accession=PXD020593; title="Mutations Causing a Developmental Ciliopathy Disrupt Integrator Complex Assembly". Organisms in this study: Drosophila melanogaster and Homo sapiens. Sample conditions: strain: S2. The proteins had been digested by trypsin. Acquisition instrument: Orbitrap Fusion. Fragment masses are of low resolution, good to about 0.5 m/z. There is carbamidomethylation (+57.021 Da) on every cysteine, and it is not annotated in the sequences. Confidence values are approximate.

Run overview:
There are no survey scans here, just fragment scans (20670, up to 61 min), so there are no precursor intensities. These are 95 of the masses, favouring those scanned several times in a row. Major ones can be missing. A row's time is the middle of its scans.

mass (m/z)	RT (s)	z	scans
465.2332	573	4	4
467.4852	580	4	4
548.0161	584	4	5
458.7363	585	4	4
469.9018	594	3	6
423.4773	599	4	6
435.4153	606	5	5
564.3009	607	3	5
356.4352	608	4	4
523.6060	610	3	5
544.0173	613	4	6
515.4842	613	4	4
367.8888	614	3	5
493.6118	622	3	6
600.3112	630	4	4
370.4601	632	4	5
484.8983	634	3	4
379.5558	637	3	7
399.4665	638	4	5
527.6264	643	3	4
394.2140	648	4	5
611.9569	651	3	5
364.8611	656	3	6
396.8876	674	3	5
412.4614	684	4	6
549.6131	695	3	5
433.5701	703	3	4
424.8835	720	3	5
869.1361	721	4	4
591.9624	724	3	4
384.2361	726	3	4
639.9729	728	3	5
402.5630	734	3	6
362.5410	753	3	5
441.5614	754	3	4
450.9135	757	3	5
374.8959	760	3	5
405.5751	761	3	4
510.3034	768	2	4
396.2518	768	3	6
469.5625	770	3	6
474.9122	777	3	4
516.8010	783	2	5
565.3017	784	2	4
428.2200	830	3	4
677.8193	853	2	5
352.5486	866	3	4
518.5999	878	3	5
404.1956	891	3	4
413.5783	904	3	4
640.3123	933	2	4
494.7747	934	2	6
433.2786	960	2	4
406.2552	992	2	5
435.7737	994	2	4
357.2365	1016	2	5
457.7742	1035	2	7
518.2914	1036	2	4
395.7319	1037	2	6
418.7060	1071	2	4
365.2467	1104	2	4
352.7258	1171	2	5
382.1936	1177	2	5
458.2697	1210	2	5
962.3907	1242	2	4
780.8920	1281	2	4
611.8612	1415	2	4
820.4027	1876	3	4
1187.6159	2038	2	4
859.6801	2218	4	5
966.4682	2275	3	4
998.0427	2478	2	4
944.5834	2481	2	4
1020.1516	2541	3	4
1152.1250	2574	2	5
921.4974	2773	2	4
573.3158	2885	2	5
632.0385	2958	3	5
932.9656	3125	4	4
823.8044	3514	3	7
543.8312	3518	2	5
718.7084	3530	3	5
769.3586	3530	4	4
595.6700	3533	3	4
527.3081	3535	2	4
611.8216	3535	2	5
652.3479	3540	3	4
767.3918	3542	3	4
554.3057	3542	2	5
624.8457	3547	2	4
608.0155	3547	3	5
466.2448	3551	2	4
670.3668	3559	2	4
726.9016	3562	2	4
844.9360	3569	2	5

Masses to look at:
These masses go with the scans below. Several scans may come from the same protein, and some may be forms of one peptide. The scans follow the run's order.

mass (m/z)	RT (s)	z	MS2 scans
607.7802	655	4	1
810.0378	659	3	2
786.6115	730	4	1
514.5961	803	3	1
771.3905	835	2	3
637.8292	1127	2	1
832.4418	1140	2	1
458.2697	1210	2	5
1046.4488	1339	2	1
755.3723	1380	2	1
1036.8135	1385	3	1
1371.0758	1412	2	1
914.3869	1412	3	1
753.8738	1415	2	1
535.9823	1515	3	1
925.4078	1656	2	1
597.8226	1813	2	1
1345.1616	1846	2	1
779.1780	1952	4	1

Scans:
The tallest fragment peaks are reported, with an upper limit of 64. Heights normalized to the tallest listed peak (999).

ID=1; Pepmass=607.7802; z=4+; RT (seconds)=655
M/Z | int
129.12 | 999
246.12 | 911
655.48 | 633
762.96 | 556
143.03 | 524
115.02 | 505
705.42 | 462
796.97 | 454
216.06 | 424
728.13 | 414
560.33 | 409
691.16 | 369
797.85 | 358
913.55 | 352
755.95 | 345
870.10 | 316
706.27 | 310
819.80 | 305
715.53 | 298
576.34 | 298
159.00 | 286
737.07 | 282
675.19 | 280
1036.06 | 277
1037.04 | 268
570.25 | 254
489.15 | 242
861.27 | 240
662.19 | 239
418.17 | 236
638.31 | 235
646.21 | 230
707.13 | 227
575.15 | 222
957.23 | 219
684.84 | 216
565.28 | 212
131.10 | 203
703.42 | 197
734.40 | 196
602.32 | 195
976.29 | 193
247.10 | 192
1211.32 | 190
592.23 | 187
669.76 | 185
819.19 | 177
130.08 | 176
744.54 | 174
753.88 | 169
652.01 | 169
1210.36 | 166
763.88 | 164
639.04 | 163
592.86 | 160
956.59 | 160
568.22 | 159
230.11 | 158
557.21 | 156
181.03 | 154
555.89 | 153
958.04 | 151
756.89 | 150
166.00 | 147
Possible identities:
- AASQSASSTIDAKPHDGEDAAGDAR: 0.99
Protein: Chromodomain-helicase-DNA-binding protein 1 (Chd1, Q6NP59)
Explained peaks: 115.02 a2; 143.03 b2; 181.03 y3^2; 230.11 b3; 246.12 y2; 418.17 y4; 489.15 y5; 557.21 y11^2; 560.33 y6; 662.19 y20^3 or a8; 669.76 y13^2; 675.19 y7; 691.16 y21^3; 705.42 y14^2; 762.96 y15^2; 819.80 y16^2; 861.27 y9; 870.10 y17^2; 913.55 y18^2; 957.23 y19^2; 976.29 y10; 1036.06 y21^2; 1210.36 y12

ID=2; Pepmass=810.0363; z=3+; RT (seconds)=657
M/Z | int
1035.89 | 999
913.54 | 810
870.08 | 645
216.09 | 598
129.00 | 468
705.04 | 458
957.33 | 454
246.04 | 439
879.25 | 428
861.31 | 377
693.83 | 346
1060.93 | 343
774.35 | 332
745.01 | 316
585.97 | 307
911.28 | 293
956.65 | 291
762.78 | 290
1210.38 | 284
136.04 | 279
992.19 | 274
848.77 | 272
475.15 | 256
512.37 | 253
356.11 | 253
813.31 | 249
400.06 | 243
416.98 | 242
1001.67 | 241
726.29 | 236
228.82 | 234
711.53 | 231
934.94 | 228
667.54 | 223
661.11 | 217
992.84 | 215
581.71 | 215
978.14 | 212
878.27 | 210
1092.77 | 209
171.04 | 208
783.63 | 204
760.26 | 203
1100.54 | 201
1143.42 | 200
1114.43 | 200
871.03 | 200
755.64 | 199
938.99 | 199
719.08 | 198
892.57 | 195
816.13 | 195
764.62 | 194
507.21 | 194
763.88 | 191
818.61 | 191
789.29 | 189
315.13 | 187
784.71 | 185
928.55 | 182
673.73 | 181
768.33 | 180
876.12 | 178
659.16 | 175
The same neutral mass as scan 1, at another charge and at about the same time. Shared peaks include scan 1's y2, y9, y12, y14^2, y17^2, y18^2, y19^2 and y21^2.
Possible identities:
- AASQSASSTIDAKPHDGEDAAGDAR: 0.99
Protein: Chromodomain-helicase-DNA-binding protein 1 (Chd1, Q6NP59)
Explained peaks: 246.04 y2; 400.06 y4-H2O; 705.04 y14^2; 762.78 y15^2 or y23^3; 813.31 b17^2; 861.31 y9; 870.08 y17^2; 913.54 y18^2; 934.94 b19^2; 957.33 y19^2; 992.84 y20^2; 1035.89 y21^2; 1143.42 y23^2; 1210.38 y12

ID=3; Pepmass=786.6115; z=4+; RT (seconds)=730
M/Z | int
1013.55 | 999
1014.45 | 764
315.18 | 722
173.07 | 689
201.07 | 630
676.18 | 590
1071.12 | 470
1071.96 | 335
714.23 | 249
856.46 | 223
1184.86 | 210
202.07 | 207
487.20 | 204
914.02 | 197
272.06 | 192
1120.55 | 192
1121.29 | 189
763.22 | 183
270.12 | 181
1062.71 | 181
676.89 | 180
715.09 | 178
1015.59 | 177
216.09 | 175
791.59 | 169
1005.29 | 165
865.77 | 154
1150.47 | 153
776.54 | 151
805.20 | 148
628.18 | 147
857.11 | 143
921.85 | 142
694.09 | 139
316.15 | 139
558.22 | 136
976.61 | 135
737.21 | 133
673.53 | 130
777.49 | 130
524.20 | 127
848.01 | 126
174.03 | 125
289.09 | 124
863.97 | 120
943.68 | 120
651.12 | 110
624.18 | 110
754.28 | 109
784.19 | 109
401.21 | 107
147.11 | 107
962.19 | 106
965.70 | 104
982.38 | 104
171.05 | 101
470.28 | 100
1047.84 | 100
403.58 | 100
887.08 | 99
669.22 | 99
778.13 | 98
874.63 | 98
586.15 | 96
Possible identities:
- TVAESSNSQVDPSNASPHNAPATEQHGDPAK: 0.99
Protein: Chromodomain-helicase-DNA-binding protein 1 (Chd1, Q6NP59)
Explained peaks: 147.11 y1; 173.07 a2; 201.07 b2; 272.06 b3; 315.18 y3; 401.21 b4; 470.28 b5-H2O or y5-NH3; 487.20 y5; 524.20 y15^3; 624.18 y6; 676.18 y20^3; 921.85 y18^2; 962.19 b19^2; 982.38 y9; 1013.55 y20^2; 1071.12 y21^2; 1120.55 y22^2; 1150.47 y11; 1184.86 y23^2

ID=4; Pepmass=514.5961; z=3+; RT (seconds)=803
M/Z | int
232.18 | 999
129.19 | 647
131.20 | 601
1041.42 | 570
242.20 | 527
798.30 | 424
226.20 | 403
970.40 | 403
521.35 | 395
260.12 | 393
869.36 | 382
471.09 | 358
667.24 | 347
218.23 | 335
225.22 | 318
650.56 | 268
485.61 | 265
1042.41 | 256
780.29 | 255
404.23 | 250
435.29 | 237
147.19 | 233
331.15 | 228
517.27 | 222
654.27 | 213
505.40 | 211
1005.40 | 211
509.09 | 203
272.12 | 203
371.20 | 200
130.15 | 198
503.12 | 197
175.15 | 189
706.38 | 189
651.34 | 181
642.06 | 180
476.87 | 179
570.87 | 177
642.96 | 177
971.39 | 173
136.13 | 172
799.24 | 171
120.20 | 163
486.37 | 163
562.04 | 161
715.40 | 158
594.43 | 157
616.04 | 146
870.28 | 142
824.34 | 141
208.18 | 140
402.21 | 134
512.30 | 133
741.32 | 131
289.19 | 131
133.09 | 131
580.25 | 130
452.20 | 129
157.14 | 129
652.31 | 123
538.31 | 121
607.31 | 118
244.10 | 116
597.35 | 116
Possible identities:
- LQCVATAGSHLGEAK: 0.99
Protein: Transcription initiation factor TFIID subunit 5 (Taf5, P49846)
Explained peaks: 129.19 y1-H2O; 147.19 y1; 218.23 y2; 242.20 b2; 371.20 y7^2; 402.21 b3; 404.23 y4; 435.29 y9^2; 476.87 y10-H2O^2 or y14^3; 485.61 y10^2; 517.27 y5; 521.35 y11^2; 570.87 y12^2; 654.27 y6; 741.32 y7; 798.30 y8; 799.24 y8 iso1; 869.36 y9; 870.28 y9 iso1; 970.40 y10; 971.39 y10 iso1; 1041.42 y11; 1042.41 y11 iso1

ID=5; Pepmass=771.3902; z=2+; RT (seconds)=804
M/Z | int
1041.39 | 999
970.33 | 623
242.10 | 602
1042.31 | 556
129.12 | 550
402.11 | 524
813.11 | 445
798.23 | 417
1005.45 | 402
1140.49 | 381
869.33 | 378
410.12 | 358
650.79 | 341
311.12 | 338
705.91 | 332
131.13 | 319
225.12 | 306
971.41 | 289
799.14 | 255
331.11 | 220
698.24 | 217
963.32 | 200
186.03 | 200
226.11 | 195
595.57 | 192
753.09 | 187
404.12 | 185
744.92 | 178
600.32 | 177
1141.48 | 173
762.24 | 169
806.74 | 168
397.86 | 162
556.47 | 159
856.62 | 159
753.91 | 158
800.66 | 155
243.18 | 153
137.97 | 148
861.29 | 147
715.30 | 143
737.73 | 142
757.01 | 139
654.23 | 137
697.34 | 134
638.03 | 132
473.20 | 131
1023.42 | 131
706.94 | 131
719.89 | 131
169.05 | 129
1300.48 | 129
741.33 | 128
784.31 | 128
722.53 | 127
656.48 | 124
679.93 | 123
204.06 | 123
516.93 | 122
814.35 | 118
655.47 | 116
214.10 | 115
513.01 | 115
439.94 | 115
Same neutral mass as scan 4, in a different charge state and at about the same time. The peaks in common include scan 4's b3, y4, y6, y7, y8, y9, y10 and y11.
Possible identities:
- LQCVATAGSHLGEAK: 0.99
Protein: Transcription initiation factor TFIID subunit 5 (Taf5, P49846)
Explained peaks: 214.10 a2; 225.12 b2-NH3; 242.10 b2; 402.11 b3; 404.12 y4; 473.20 a4; 650.79 y13^2; 654.23 y6; 698.24 b14^2; 741.33 y7; 762.24 precursor-H2O^2; 784.31 b8-NH3; 798.23 y8; 799.14 y8 iso1; 869.33 y9; 970.33 y10; 971.41 y10 iso1; 1023.42 y11-H2O; 1041.39 y11; 1042.31 y11 iso1; 1140.49 y12; 1141.48 y12 iso1; 1300.48 y13

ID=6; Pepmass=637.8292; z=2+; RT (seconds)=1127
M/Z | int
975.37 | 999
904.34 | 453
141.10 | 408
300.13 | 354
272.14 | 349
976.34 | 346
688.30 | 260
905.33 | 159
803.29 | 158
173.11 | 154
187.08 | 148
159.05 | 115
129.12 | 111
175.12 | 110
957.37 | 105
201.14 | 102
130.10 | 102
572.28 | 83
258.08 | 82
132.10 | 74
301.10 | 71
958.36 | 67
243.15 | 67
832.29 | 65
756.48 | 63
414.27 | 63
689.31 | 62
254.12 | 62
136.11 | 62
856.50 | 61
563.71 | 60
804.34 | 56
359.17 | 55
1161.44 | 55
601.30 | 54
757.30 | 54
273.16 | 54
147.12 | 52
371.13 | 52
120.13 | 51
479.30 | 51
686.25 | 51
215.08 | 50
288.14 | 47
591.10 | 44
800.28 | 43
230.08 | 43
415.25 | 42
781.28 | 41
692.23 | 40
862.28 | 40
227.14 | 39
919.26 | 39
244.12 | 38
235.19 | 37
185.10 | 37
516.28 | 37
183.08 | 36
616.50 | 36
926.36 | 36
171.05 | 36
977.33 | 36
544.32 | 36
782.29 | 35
Possible identities:
- LWATDSNQALR: 0.99
Protein: Transcription initiation factor TFIID subunit 5 (Taf5, P49846)
Explained peaks: 159.05 immonium W; 175.12 y1; 272.14 a2; 288.14 y2; 300.13 b2; 359.17 y3; 371.13 b3; 572.28 y10-H2O^2; 601.30 y5; 688.30 y6; 689.31 y6 iso1; 803.29 y7; 804.34 y7 iso1; 904.34 y8; 905.33 y8 iso1; 957.37 y9-H2O; 975.37 y9; 976.34 y9 iso1; 1161.44 y10

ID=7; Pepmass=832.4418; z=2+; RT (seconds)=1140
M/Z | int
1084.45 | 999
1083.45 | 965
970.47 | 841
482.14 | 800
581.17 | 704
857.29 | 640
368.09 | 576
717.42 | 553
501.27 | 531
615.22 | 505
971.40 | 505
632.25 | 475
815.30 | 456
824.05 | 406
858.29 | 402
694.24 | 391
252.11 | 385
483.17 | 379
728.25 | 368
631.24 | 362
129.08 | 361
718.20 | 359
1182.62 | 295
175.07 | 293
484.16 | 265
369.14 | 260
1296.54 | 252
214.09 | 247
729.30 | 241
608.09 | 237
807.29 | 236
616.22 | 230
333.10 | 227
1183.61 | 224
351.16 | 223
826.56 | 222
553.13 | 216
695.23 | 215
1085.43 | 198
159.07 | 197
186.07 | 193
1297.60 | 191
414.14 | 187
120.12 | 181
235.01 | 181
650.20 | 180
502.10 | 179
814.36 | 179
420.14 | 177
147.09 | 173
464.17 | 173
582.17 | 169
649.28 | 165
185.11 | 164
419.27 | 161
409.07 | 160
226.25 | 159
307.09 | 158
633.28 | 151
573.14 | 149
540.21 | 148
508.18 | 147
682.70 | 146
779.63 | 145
Possible identities:
- TEHNVLIEINPQTR: 0.99
Protein: Ribosomal RNA small subunit methyltransferase NEP1 (CG3527, Q9W4J5)
Explained peaks: 175.07 y1; 368.09 b3; 464.17 b4-H2O; 482.14 b4; 501.27 y4; 502.10 y4 iso1; 553.13 a5; 581.17 b5; 582.17 b5 iso1; 615.22 y5; 616.22 y5 iso1; 649.28 y11^2; 694.24 b6; 695.23 b6 iso1; 717.42 y12^2; 728.25 y6; 807.29 b7; 857.29 y7; 858.29 y7 iso1; 970.47 y8; 971.40 y8 iso1; 1083.45 y9; 1182.62 y10; 1183.61 y10 iso1; 1296.54 y11; 1297.60 y11 iso1

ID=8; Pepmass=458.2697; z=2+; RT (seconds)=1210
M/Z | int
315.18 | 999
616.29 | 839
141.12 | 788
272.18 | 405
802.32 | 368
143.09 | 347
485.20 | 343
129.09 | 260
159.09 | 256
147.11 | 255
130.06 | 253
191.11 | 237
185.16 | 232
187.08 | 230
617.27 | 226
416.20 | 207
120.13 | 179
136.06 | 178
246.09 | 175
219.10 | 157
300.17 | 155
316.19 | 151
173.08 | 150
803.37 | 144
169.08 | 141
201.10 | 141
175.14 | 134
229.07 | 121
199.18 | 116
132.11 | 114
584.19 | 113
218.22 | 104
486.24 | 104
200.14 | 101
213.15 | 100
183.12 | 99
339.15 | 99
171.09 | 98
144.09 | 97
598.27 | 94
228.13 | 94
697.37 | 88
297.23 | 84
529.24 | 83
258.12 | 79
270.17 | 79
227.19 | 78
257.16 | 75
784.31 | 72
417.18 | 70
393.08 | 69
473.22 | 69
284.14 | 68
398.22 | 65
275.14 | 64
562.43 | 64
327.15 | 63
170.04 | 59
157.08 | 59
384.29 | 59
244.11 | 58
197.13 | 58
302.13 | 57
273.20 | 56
Possible identities:
- IWSLTPAK: 0.99
Protein: Transcription initiation factor TFIID subunit 5 (Taf5, P49846)
Explained peaks: 129.09 y1-H2O; 147.11 y1; 159.09 immonium W; 201.10 y2-NH3; 218.22 y2; 272.18 a2; 297.23 y3-H2O; 300.17 b2; 315.18 y3; 398.22 y4-H2O; 416.20 y4; 417.18 y4 iso1; 529.24 y5; 616.29 y6; 617.27 y6 iso1; 784.31 y7-H2O; 802.32 y7; 803.37 y7 iso1

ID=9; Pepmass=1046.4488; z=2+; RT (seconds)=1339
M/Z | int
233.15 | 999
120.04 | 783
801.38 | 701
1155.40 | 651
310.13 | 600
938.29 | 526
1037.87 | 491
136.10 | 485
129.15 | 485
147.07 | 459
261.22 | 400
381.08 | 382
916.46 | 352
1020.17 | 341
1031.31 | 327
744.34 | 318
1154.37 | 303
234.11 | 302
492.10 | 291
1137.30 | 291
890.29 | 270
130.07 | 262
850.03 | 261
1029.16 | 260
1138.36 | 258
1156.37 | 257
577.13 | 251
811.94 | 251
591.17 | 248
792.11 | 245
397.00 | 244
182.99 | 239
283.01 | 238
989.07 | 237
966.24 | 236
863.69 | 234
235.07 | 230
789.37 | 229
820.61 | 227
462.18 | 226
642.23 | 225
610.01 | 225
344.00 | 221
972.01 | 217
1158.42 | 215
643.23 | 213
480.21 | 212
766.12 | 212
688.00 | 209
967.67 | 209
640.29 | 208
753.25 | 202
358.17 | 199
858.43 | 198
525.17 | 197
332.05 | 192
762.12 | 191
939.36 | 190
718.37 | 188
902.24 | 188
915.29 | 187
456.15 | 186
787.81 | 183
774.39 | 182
Possible identities:
- FIDDDSFDAQHYEQAYK: 0.99
Protein: Transcription initiation factor TFIID subunit 5 (Taf5, P49846)
Explained peaks: 129.15 y1-H2O; 136.10 immonium Y; 147.07 y1; 233.15 a2; 261.22 b2; 310.13 y2; 358.17 b3-H2O; 381.08 y3; 492.10 y4-NH3; 801.38 y6; 916.46 y15^2; 938.29 y7; 939.36 y7 iso1; 1137.30 y9 or b10-NH3; 1154.37 b10

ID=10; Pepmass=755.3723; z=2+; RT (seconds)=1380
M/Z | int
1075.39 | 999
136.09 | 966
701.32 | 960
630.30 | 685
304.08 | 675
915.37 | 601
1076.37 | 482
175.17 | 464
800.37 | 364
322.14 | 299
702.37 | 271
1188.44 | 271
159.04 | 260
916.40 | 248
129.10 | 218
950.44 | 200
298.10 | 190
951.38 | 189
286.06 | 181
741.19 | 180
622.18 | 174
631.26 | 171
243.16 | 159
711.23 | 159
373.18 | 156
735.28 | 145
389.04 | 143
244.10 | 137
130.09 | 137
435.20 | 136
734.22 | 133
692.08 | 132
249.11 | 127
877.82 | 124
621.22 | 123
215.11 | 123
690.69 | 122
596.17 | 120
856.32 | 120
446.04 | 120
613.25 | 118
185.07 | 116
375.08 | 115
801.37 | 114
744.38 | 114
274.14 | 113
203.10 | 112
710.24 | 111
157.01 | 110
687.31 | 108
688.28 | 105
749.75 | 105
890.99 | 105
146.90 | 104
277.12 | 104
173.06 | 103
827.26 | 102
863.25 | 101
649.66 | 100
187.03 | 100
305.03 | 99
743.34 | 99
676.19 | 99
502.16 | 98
Possible identities:
- ASYLCDVAGAEVVR: 0.99
Protein: Nuclear RNA export factor 1 (sbr, Q9U1H9)
Explained peaks: 136.09 immonium Y; 157.01 y1-H2O; 159.04 b2; 175.17 y1; 274.14 y2; 304.08 b3-H2O; 322.14 b3; 373.18 y3; 435.20 b4; 502.16 y4; 613.25 y6-NH3; 630.30 y6; 631.26 y6 iso1; 701.32 y7; 702.37 y7 iso1; 710.24 b6; 800.37 y8; 801.37 y8 iso1; 915.37 y9; 916.40 y9 iso1; 1075.39 y10; 1076.37 y10 iso1; 1188.44 y11

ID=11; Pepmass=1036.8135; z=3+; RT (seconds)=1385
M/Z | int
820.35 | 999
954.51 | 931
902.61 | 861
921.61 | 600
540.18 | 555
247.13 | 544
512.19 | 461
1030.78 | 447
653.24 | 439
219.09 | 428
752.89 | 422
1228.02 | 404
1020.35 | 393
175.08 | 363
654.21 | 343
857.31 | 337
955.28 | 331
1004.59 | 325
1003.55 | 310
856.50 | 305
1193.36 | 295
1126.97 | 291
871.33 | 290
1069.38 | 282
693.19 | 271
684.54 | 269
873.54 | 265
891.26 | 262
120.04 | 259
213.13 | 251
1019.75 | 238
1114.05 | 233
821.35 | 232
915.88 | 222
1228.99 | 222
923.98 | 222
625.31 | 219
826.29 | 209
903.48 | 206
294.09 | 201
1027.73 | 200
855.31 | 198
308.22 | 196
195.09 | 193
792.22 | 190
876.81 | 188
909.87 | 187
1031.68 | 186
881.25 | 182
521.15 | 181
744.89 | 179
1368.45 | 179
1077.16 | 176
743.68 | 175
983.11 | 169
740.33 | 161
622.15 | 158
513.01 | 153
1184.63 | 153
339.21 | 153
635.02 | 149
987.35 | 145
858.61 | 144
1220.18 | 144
Possible identities:
- VFVGHLSDVDCVQFHPNSNYVATGSSDR isolated at M+1: 0.99
Protein: Transcription initiation factor TFIID subunit 5 (Taf5, P49846)
Explained peaks: 120.04 immonium F; 175.08 y1; 219.09 a2; 247.13 b2; 521.15 y5; 540.18 b5; 622.15 y6; 625.31 a6; 653.24 b6; 684.54 y13^2; 693.19 y7; 740.33 b7; 752.89 y14^2; 792.22 y8; 826.29 y15^2; 855.31 b8; 871.33 b15^2; 902.61 y24^3; 921.61 y25^3; 954.51 b9 or y26^3; 1003.55 y27^3; 1019.75 y18^2 or b18^2; 1030.78 precursor-H2O^3; 1069.38 y10 or b10; 1077.16 b19^2; 1126.97 y20^2; 1184.63 y21^2; 1228.02 y22^2

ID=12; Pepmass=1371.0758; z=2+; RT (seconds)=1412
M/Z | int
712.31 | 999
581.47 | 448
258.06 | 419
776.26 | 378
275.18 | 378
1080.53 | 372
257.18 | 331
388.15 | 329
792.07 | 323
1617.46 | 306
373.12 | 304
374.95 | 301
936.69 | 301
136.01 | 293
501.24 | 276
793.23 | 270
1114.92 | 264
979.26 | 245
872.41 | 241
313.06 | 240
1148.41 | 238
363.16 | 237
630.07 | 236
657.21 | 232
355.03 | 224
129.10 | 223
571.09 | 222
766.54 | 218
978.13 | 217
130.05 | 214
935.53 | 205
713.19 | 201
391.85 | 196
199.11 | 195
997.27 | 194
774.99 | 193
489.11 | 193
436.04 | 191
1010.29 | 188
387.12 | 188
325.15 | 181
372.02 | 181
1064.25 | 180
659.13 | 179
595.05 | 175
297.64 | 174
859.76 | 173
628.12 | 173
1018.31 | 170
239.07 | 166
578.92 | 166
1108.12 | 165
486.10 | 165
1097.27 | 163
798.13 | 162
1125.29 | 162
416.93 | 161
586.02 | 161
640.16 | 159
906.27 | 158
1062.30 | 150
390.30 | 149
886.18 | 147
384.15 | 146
Possible identities:
- GYTSADNTWEPEENCDCPNLIQK: 0.90
Protein: Heterochromatin protein 1c (HP1c, Q9VCU6)
Explained peaks: 136.01 immonium Y; 257.18 y2-H2O; 258.06 y2-NH3; 275.18 y2; 388.15 y3; 501.24 y4; 595.05 b6; 712.31 y6; 713.19 y6 iso1; 872.41 y7; 979.26 b9-NH3; 1097.27 a10; 1125.29 b10

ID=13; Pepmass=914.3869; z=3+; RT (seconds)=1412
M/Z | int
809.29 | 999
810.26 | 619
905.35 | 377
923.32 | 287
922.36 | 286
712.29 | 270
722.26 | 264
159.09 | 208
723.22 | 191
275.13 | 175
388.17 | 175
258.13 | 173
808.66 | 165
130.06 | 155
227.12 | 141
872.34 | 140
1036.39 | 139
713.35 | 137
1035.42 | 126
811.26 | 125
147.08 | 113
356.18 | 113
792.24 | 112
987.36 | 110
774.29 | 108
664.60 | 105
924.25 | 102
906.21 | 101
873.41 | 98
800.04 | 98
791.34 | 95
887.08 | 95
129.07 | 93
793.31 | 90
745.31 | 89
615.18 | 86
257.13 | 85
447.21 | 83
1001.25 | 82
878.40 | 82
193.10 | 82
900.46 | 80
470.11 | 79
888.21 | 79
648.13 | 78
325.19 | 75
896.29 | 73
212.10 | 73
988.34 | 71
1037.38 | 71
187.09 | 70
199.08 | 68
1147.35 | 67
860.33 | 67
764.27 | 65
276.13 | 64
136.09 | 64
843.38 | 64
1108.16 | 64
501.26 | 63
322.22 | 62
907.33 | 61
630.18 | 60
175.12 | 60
The same neutral mass as scan 12, in a different charge state and at about the same time. Recurring here: scan 12's y2, y3, y4, y6 and y7.
Possible identities:
- GYTSADNTWEPEENCDCPNLIQK: 0.99
Protein: Heterochromatin protein 1c (HP1c, Q9VCU6)
Explained peaks: 129.07 y1-H2O; 130.06 y1-NH3; 136.09 immonium Y; 147.08 y1; 159.09 immonium W; 193.10 a2; 257.13 y2-H2O; 258.13 y2-NH3; 275.13 y2; 322.22 b3; 388.17 y3; 501.26 y4; 615.18 y5; 712.29 y6; 713.35 y6 iso1; 792.24 b8-H2O; 809.29 y13^2; 872.34 y7; 987.36 y8; 988.34 y8 iso1; 1147.35 y9

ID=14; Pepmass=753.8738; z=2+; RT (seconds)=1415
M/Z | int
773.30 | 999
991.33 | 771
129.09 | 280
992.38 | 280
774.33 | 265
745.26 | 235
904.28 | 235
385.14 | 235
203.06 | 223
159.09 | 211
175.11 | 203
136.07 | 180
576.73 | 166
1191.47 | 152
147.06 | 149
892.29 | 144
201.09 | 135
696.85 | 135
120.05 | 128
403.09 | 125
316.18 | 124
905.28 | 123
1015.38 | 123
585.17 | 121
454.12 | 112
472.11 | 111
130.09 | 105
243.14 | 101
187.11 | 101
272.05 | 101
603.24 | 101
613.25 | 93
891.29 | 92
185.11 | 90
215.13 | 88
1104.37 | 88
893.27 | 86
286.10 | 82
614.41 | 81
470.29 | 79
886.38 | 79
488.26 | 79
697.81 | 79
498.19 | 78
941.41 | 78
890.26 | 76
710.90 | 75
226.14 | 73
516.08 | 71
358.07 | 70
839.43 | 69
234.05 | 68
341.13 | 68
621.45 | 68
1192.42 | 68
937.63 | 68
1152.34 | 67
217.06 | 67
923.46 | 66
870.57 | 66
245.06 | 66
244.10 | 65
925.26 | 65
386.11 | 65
Possible identities:
- AMLSISMPSASQAGR: 0.99
Protein: Nuclear RNA export factor 1 (sbr, Q9U1H9)
Explained peaks: 175.11 y1; 185.11 b2-H2O; 203.06 b2; 215.13 y2-NH3; 286.10 y3-NH3; 316.18 b3; 385.14 b4-H2O; 386.11 b4-H2O iso1; 403.09 b4; 488.26 a5; 498.19 b5-H2O; 516.08 b5; 585.17 b6-H2O; 603.24 b6; 773.30 y8; 774.33 y8 iso1; 886.38 y9-H2O; 904.28 y9; 905.28 y9 iso1; 991.33 y10; 992.38 y10 iso1; 1104.37 y11; 1191.47 y12; 1192.42 y12 iso1

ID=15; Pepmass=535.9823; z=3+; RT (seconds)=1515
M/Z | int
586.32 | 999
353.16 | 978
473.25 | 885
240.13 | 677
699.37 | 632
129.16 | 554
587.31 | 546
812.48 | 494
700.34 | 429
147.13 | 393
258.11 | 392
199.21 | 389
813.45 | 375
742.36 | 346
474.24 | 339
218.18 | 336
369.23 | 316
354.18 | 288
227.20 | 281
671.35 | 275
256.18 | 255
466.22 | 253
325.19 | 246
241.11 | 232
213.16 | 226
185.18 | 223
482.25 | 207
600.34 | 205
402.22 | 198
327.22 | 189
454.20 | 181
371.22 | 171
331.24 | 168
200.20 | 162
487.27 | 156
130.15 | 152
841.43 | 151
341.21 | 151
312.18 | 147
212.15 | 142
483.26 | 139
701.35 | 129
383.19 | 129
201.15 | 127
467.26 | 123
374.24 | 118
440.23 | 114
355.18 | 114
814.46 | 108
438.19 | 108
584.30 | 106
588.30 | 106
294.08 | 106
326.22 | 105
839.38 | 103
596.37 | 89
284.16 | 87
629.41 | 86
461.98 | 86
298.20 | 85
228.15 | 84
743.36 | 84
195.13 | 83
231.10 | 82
Possible identities:
- LLVLASGLDQLQAHK: 0.90
Protein: DNA polymerase delta subunit 2 (PolD2, Q9W088)
Explained peaks: 129.16 y1-H2O; 147.13 y1; 199.21 a2; 227.20 b2; 284.16 y2; 298.20 a3; 466.22 y4-NH3; 584.30 y11^2; 596.37 y5; 839.38 y7

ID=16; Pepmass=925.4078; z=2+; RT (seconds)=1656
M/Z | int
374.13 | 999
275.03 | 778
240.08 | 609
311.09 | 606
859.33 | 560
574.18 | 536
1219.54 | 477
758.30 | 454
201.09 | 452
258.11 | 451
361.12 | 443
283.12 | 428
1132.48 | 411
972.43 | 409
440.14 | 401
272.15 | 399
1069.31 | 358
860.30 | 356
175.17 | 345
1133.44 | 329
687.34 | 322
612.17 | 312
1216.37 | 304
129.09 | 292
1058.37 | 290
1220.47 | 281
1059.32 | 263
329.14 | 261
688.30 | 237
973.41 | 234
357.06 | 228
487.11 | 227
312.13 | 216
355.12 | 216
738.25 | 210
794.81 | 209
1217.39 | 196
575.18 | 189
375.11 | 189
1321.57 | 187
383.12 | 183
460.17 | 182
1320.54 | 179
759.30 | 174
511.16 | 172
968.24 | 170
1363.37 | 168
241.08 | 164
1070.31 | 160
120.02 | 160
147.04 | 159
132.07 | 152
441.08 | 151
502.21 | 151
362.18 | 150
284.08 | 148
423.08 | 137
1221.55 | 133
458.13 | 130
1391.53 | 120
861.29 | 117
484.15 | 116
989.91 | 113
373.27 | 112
Possible identities:
- NCVIFFTDDYEAAER: 0.99
Protein: Nuclear RNA export factor 1 (sbr, Q9U1H9)
Explained peaks: 120.02 immonium F; 175.17 y1; 258.11 b2-NH3; 275.03 b2; 357.06 b3-NH3; 374.13 b3; 487.11 b4; 738.25 y6; 968.24 y8; 1069.31 y9; 1070.31 y9 iso1; 1216.37 y10; 1217.39 y10 iso1; 1363.37 y11

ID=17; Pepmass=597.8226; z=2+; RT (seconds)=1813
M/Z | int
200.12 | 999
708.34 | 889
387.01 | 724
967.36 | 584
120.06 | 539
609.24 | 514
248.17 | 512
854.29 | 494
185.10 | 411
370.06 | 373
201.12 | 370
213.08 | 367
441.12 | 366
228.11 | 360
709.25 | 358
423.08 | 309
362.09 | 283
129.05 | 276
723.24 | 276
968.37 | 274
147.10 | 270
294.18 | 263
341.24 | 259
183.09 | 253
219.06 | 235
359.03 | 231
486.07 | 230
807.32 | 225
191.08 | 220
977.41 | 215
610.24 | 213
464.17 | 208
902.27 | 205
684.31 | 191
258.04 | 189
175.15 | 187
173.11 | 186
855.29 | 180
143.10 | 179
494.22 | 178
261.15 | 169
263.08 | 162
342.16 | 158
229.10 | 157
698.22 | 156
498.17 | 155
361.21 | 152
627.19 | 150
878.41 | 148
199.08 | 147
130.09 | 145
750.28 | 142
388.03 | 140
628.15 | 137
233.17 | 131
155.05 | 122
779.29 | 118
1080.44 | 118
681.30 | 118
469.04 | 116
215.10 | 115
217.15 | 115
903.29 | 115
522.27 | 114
Possible identities:
- NLLMCVGLFK: 0.99
Protein: Transcription initiation factor TFIID subunit 5 (Taf5, P49846)
Explained peaks: 120.06 immonium F; 129.05 y1-H2O; 147.10 y1; 200.12 a2; 228.11 b2; 294.18 y2; 341.24 b3; 464.17 y4; 723.24 y6; 854.29 y7; 855.29 y7 iso1; 967.36 y8; 968.37 y8 iso1; 1080.44 y9

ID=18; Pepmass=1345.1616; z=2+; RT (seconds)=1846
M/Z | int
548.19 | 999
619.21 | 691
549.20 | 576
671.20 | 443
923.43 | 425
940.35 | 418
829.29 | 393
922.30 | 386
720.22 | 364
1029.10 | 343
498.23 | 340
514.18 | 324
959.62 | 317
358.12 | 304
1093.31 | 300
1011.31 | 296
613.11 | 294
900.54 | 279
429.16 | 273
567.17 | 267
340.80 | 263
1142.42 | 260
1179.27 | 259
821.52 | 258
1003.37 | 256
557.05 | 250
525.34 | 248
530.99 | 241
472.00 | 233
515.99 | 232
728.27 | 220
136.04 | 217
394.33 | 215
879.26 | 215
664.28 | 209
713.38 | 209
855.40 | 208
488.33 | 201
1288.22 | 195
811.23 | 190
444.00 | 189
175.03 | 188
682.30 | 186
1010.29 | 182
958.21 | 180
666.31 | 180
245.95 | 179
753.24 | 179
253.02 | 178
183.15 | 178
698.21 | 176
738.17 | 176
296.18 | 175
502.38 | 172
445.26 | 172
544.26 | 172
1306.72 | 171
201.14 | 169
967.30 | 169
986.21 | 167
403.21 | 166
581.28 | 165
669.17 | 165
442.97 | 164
Possible identities:
- ALEDLESAEAINPDEAVTTTAPLYR: 0.99
Protein: Tumor suppressor protein 101 (TSG101, Q9VVA7)
Explained peaks: 136.04 immonium Y; 175.03 y1; 429.16 b4; 514.18 a5; 548.19 y4; 619.21 y5; 671.20 b6; 720.22 y6; 811.23 b8-H2O; 829.29 b8; 922.30 y8; 940.35 b9-H2O; 958.21 b9; 1011.31 b10-H2O; 1142.42 b11

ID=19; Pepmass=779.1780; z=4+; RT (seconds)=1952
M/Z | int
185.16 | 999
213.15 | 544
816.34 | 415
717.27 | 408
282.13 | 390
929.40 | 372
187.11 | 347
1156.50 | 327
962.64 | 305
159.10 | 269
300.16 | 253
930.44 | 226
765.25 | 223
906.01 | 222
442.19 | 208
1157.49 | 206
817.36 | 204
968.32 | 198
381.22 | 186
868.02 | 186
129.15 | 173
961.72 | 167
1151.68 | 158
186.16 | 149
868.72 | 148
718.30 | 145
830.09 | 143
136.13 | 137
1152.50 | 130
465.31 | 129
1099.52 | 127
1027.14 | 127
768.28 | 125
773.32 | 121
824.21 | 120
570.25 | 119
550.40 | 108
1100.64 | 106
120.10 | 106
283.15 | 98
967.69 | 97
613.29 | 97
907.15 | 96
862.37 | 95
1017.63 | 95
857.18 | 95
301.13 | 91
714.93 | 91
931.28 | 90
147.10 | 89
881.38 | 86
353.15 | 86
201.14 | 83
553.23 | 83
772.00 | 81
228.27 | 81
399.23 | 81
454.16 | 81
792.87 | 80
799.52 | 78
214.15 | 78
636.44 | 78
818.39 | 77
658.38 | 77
Possible identities:
- VLSVIDGQSYEPLKDVTIGGIIVFQHTGK: 0.99
Protein: 26S proteasome non-ATPase regulatory subunit 1 (Rpn2, Q9V3P6)
Explained peaks: 120.10 immonium F; 136.13 immonium Y; 147.10 y1; 185.16 a2; 213.15 b2; 282.13 b3-H2O; 300.16 b3; 381.22 b4-H2O; 399.23 b4; 442.19 y4; 465.31 y8^2; 550.40 y10^2; 553.23 y5-NH3; 570.25 y5; 717.27 y6; 718.30 y6 iso1; 765.25 b14^2; 768.28 y21^3; 792.87 y15^2; 816.34 y7; 817.36 y7 iso1; 857.18 y16^2; 881.38 b9-H2O; 906.01 y25^3; 929.40 y8; 930.44 y8 iso1; 1017.63 y19-H2O^2; 1099.52 y10; 1100.64 y10 iso1; 1151.68 y21^2; 1156.50 y11; 1157.49 y11 iso1

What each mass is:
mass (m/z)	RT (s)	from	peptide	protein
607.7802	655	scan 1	AASQSASSTIDAKPHDGEDAAGDAR	Chd1
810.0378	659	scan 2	AASQSASSTIDAKPHDGEDAAGDAR	Chd1
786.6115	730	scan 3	TVAESSNSQVDPSNASPHNAPATEQHGDPAK	Chd1
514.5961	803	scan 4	LQCVATAGSHLGEAK	Taf5
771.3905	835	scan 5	LQCVATAGSHLGEAK	Taf5
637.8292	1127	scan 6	LWATDSNQALR	Taf5
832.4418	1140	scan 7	TEHNVLIEINPQTR	CG3527
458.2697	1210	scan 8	IWSLTPAK	Taf5
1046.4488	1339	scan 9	FIDDDSFDAQHYEQAYK	Taf5
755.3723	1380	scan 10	ASYLCDVAGAEVVR	sbr
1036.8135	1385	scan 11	VFVGHLSDVDCVQFHPNSNYVATGSSDR isolated at M+1	Taf5
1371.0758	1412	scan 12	GYTSADNTWEPEENCDCPNLIQK	HP1c
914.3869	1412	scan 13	GYTSADNTWEPEENCDCPNLIQK	HP1c
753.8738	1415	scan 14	AMLSISMPSASQAGR	sbr
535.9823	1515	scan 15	LLVLASGLDQLQAHK	PolD2
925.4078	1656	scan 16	NCVIFFTDDYEAAER	sbr
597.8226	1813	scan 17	NLLMCVGLFK	Taf5
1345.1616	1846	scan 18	ALEDLESAEAINPDEAVTTTAPLYR	TSG101
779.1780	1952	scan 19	VLSVIDGQSYEPLKDVTIGGIIVFQHTGK	Rpn2

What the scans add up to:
- Scans 1, 2 and 3: 2 peptides of Chromodomain-helicase-DNA-binding protein 1 (Chd1, Q6NP59). These scans cover residues 1410-1465 of its 1645 residues.
- Scans 4, 5, 6, 8, 9, 11 and 17: 6 peptides of Transcription initiation factor TFIID subunit 5 (Taf5, P49846). These scans cover residues 105-121, 252-266, 403-410, 518-556 and 694-703 of its 704 residues.
- Scans 10, 14 and 16: 3 peptides of Nuclear RNA export factor 1 (sbr, Q9U1H9). These scans cover residues 152-166, 364-377 and 403-417 of its 672 residues.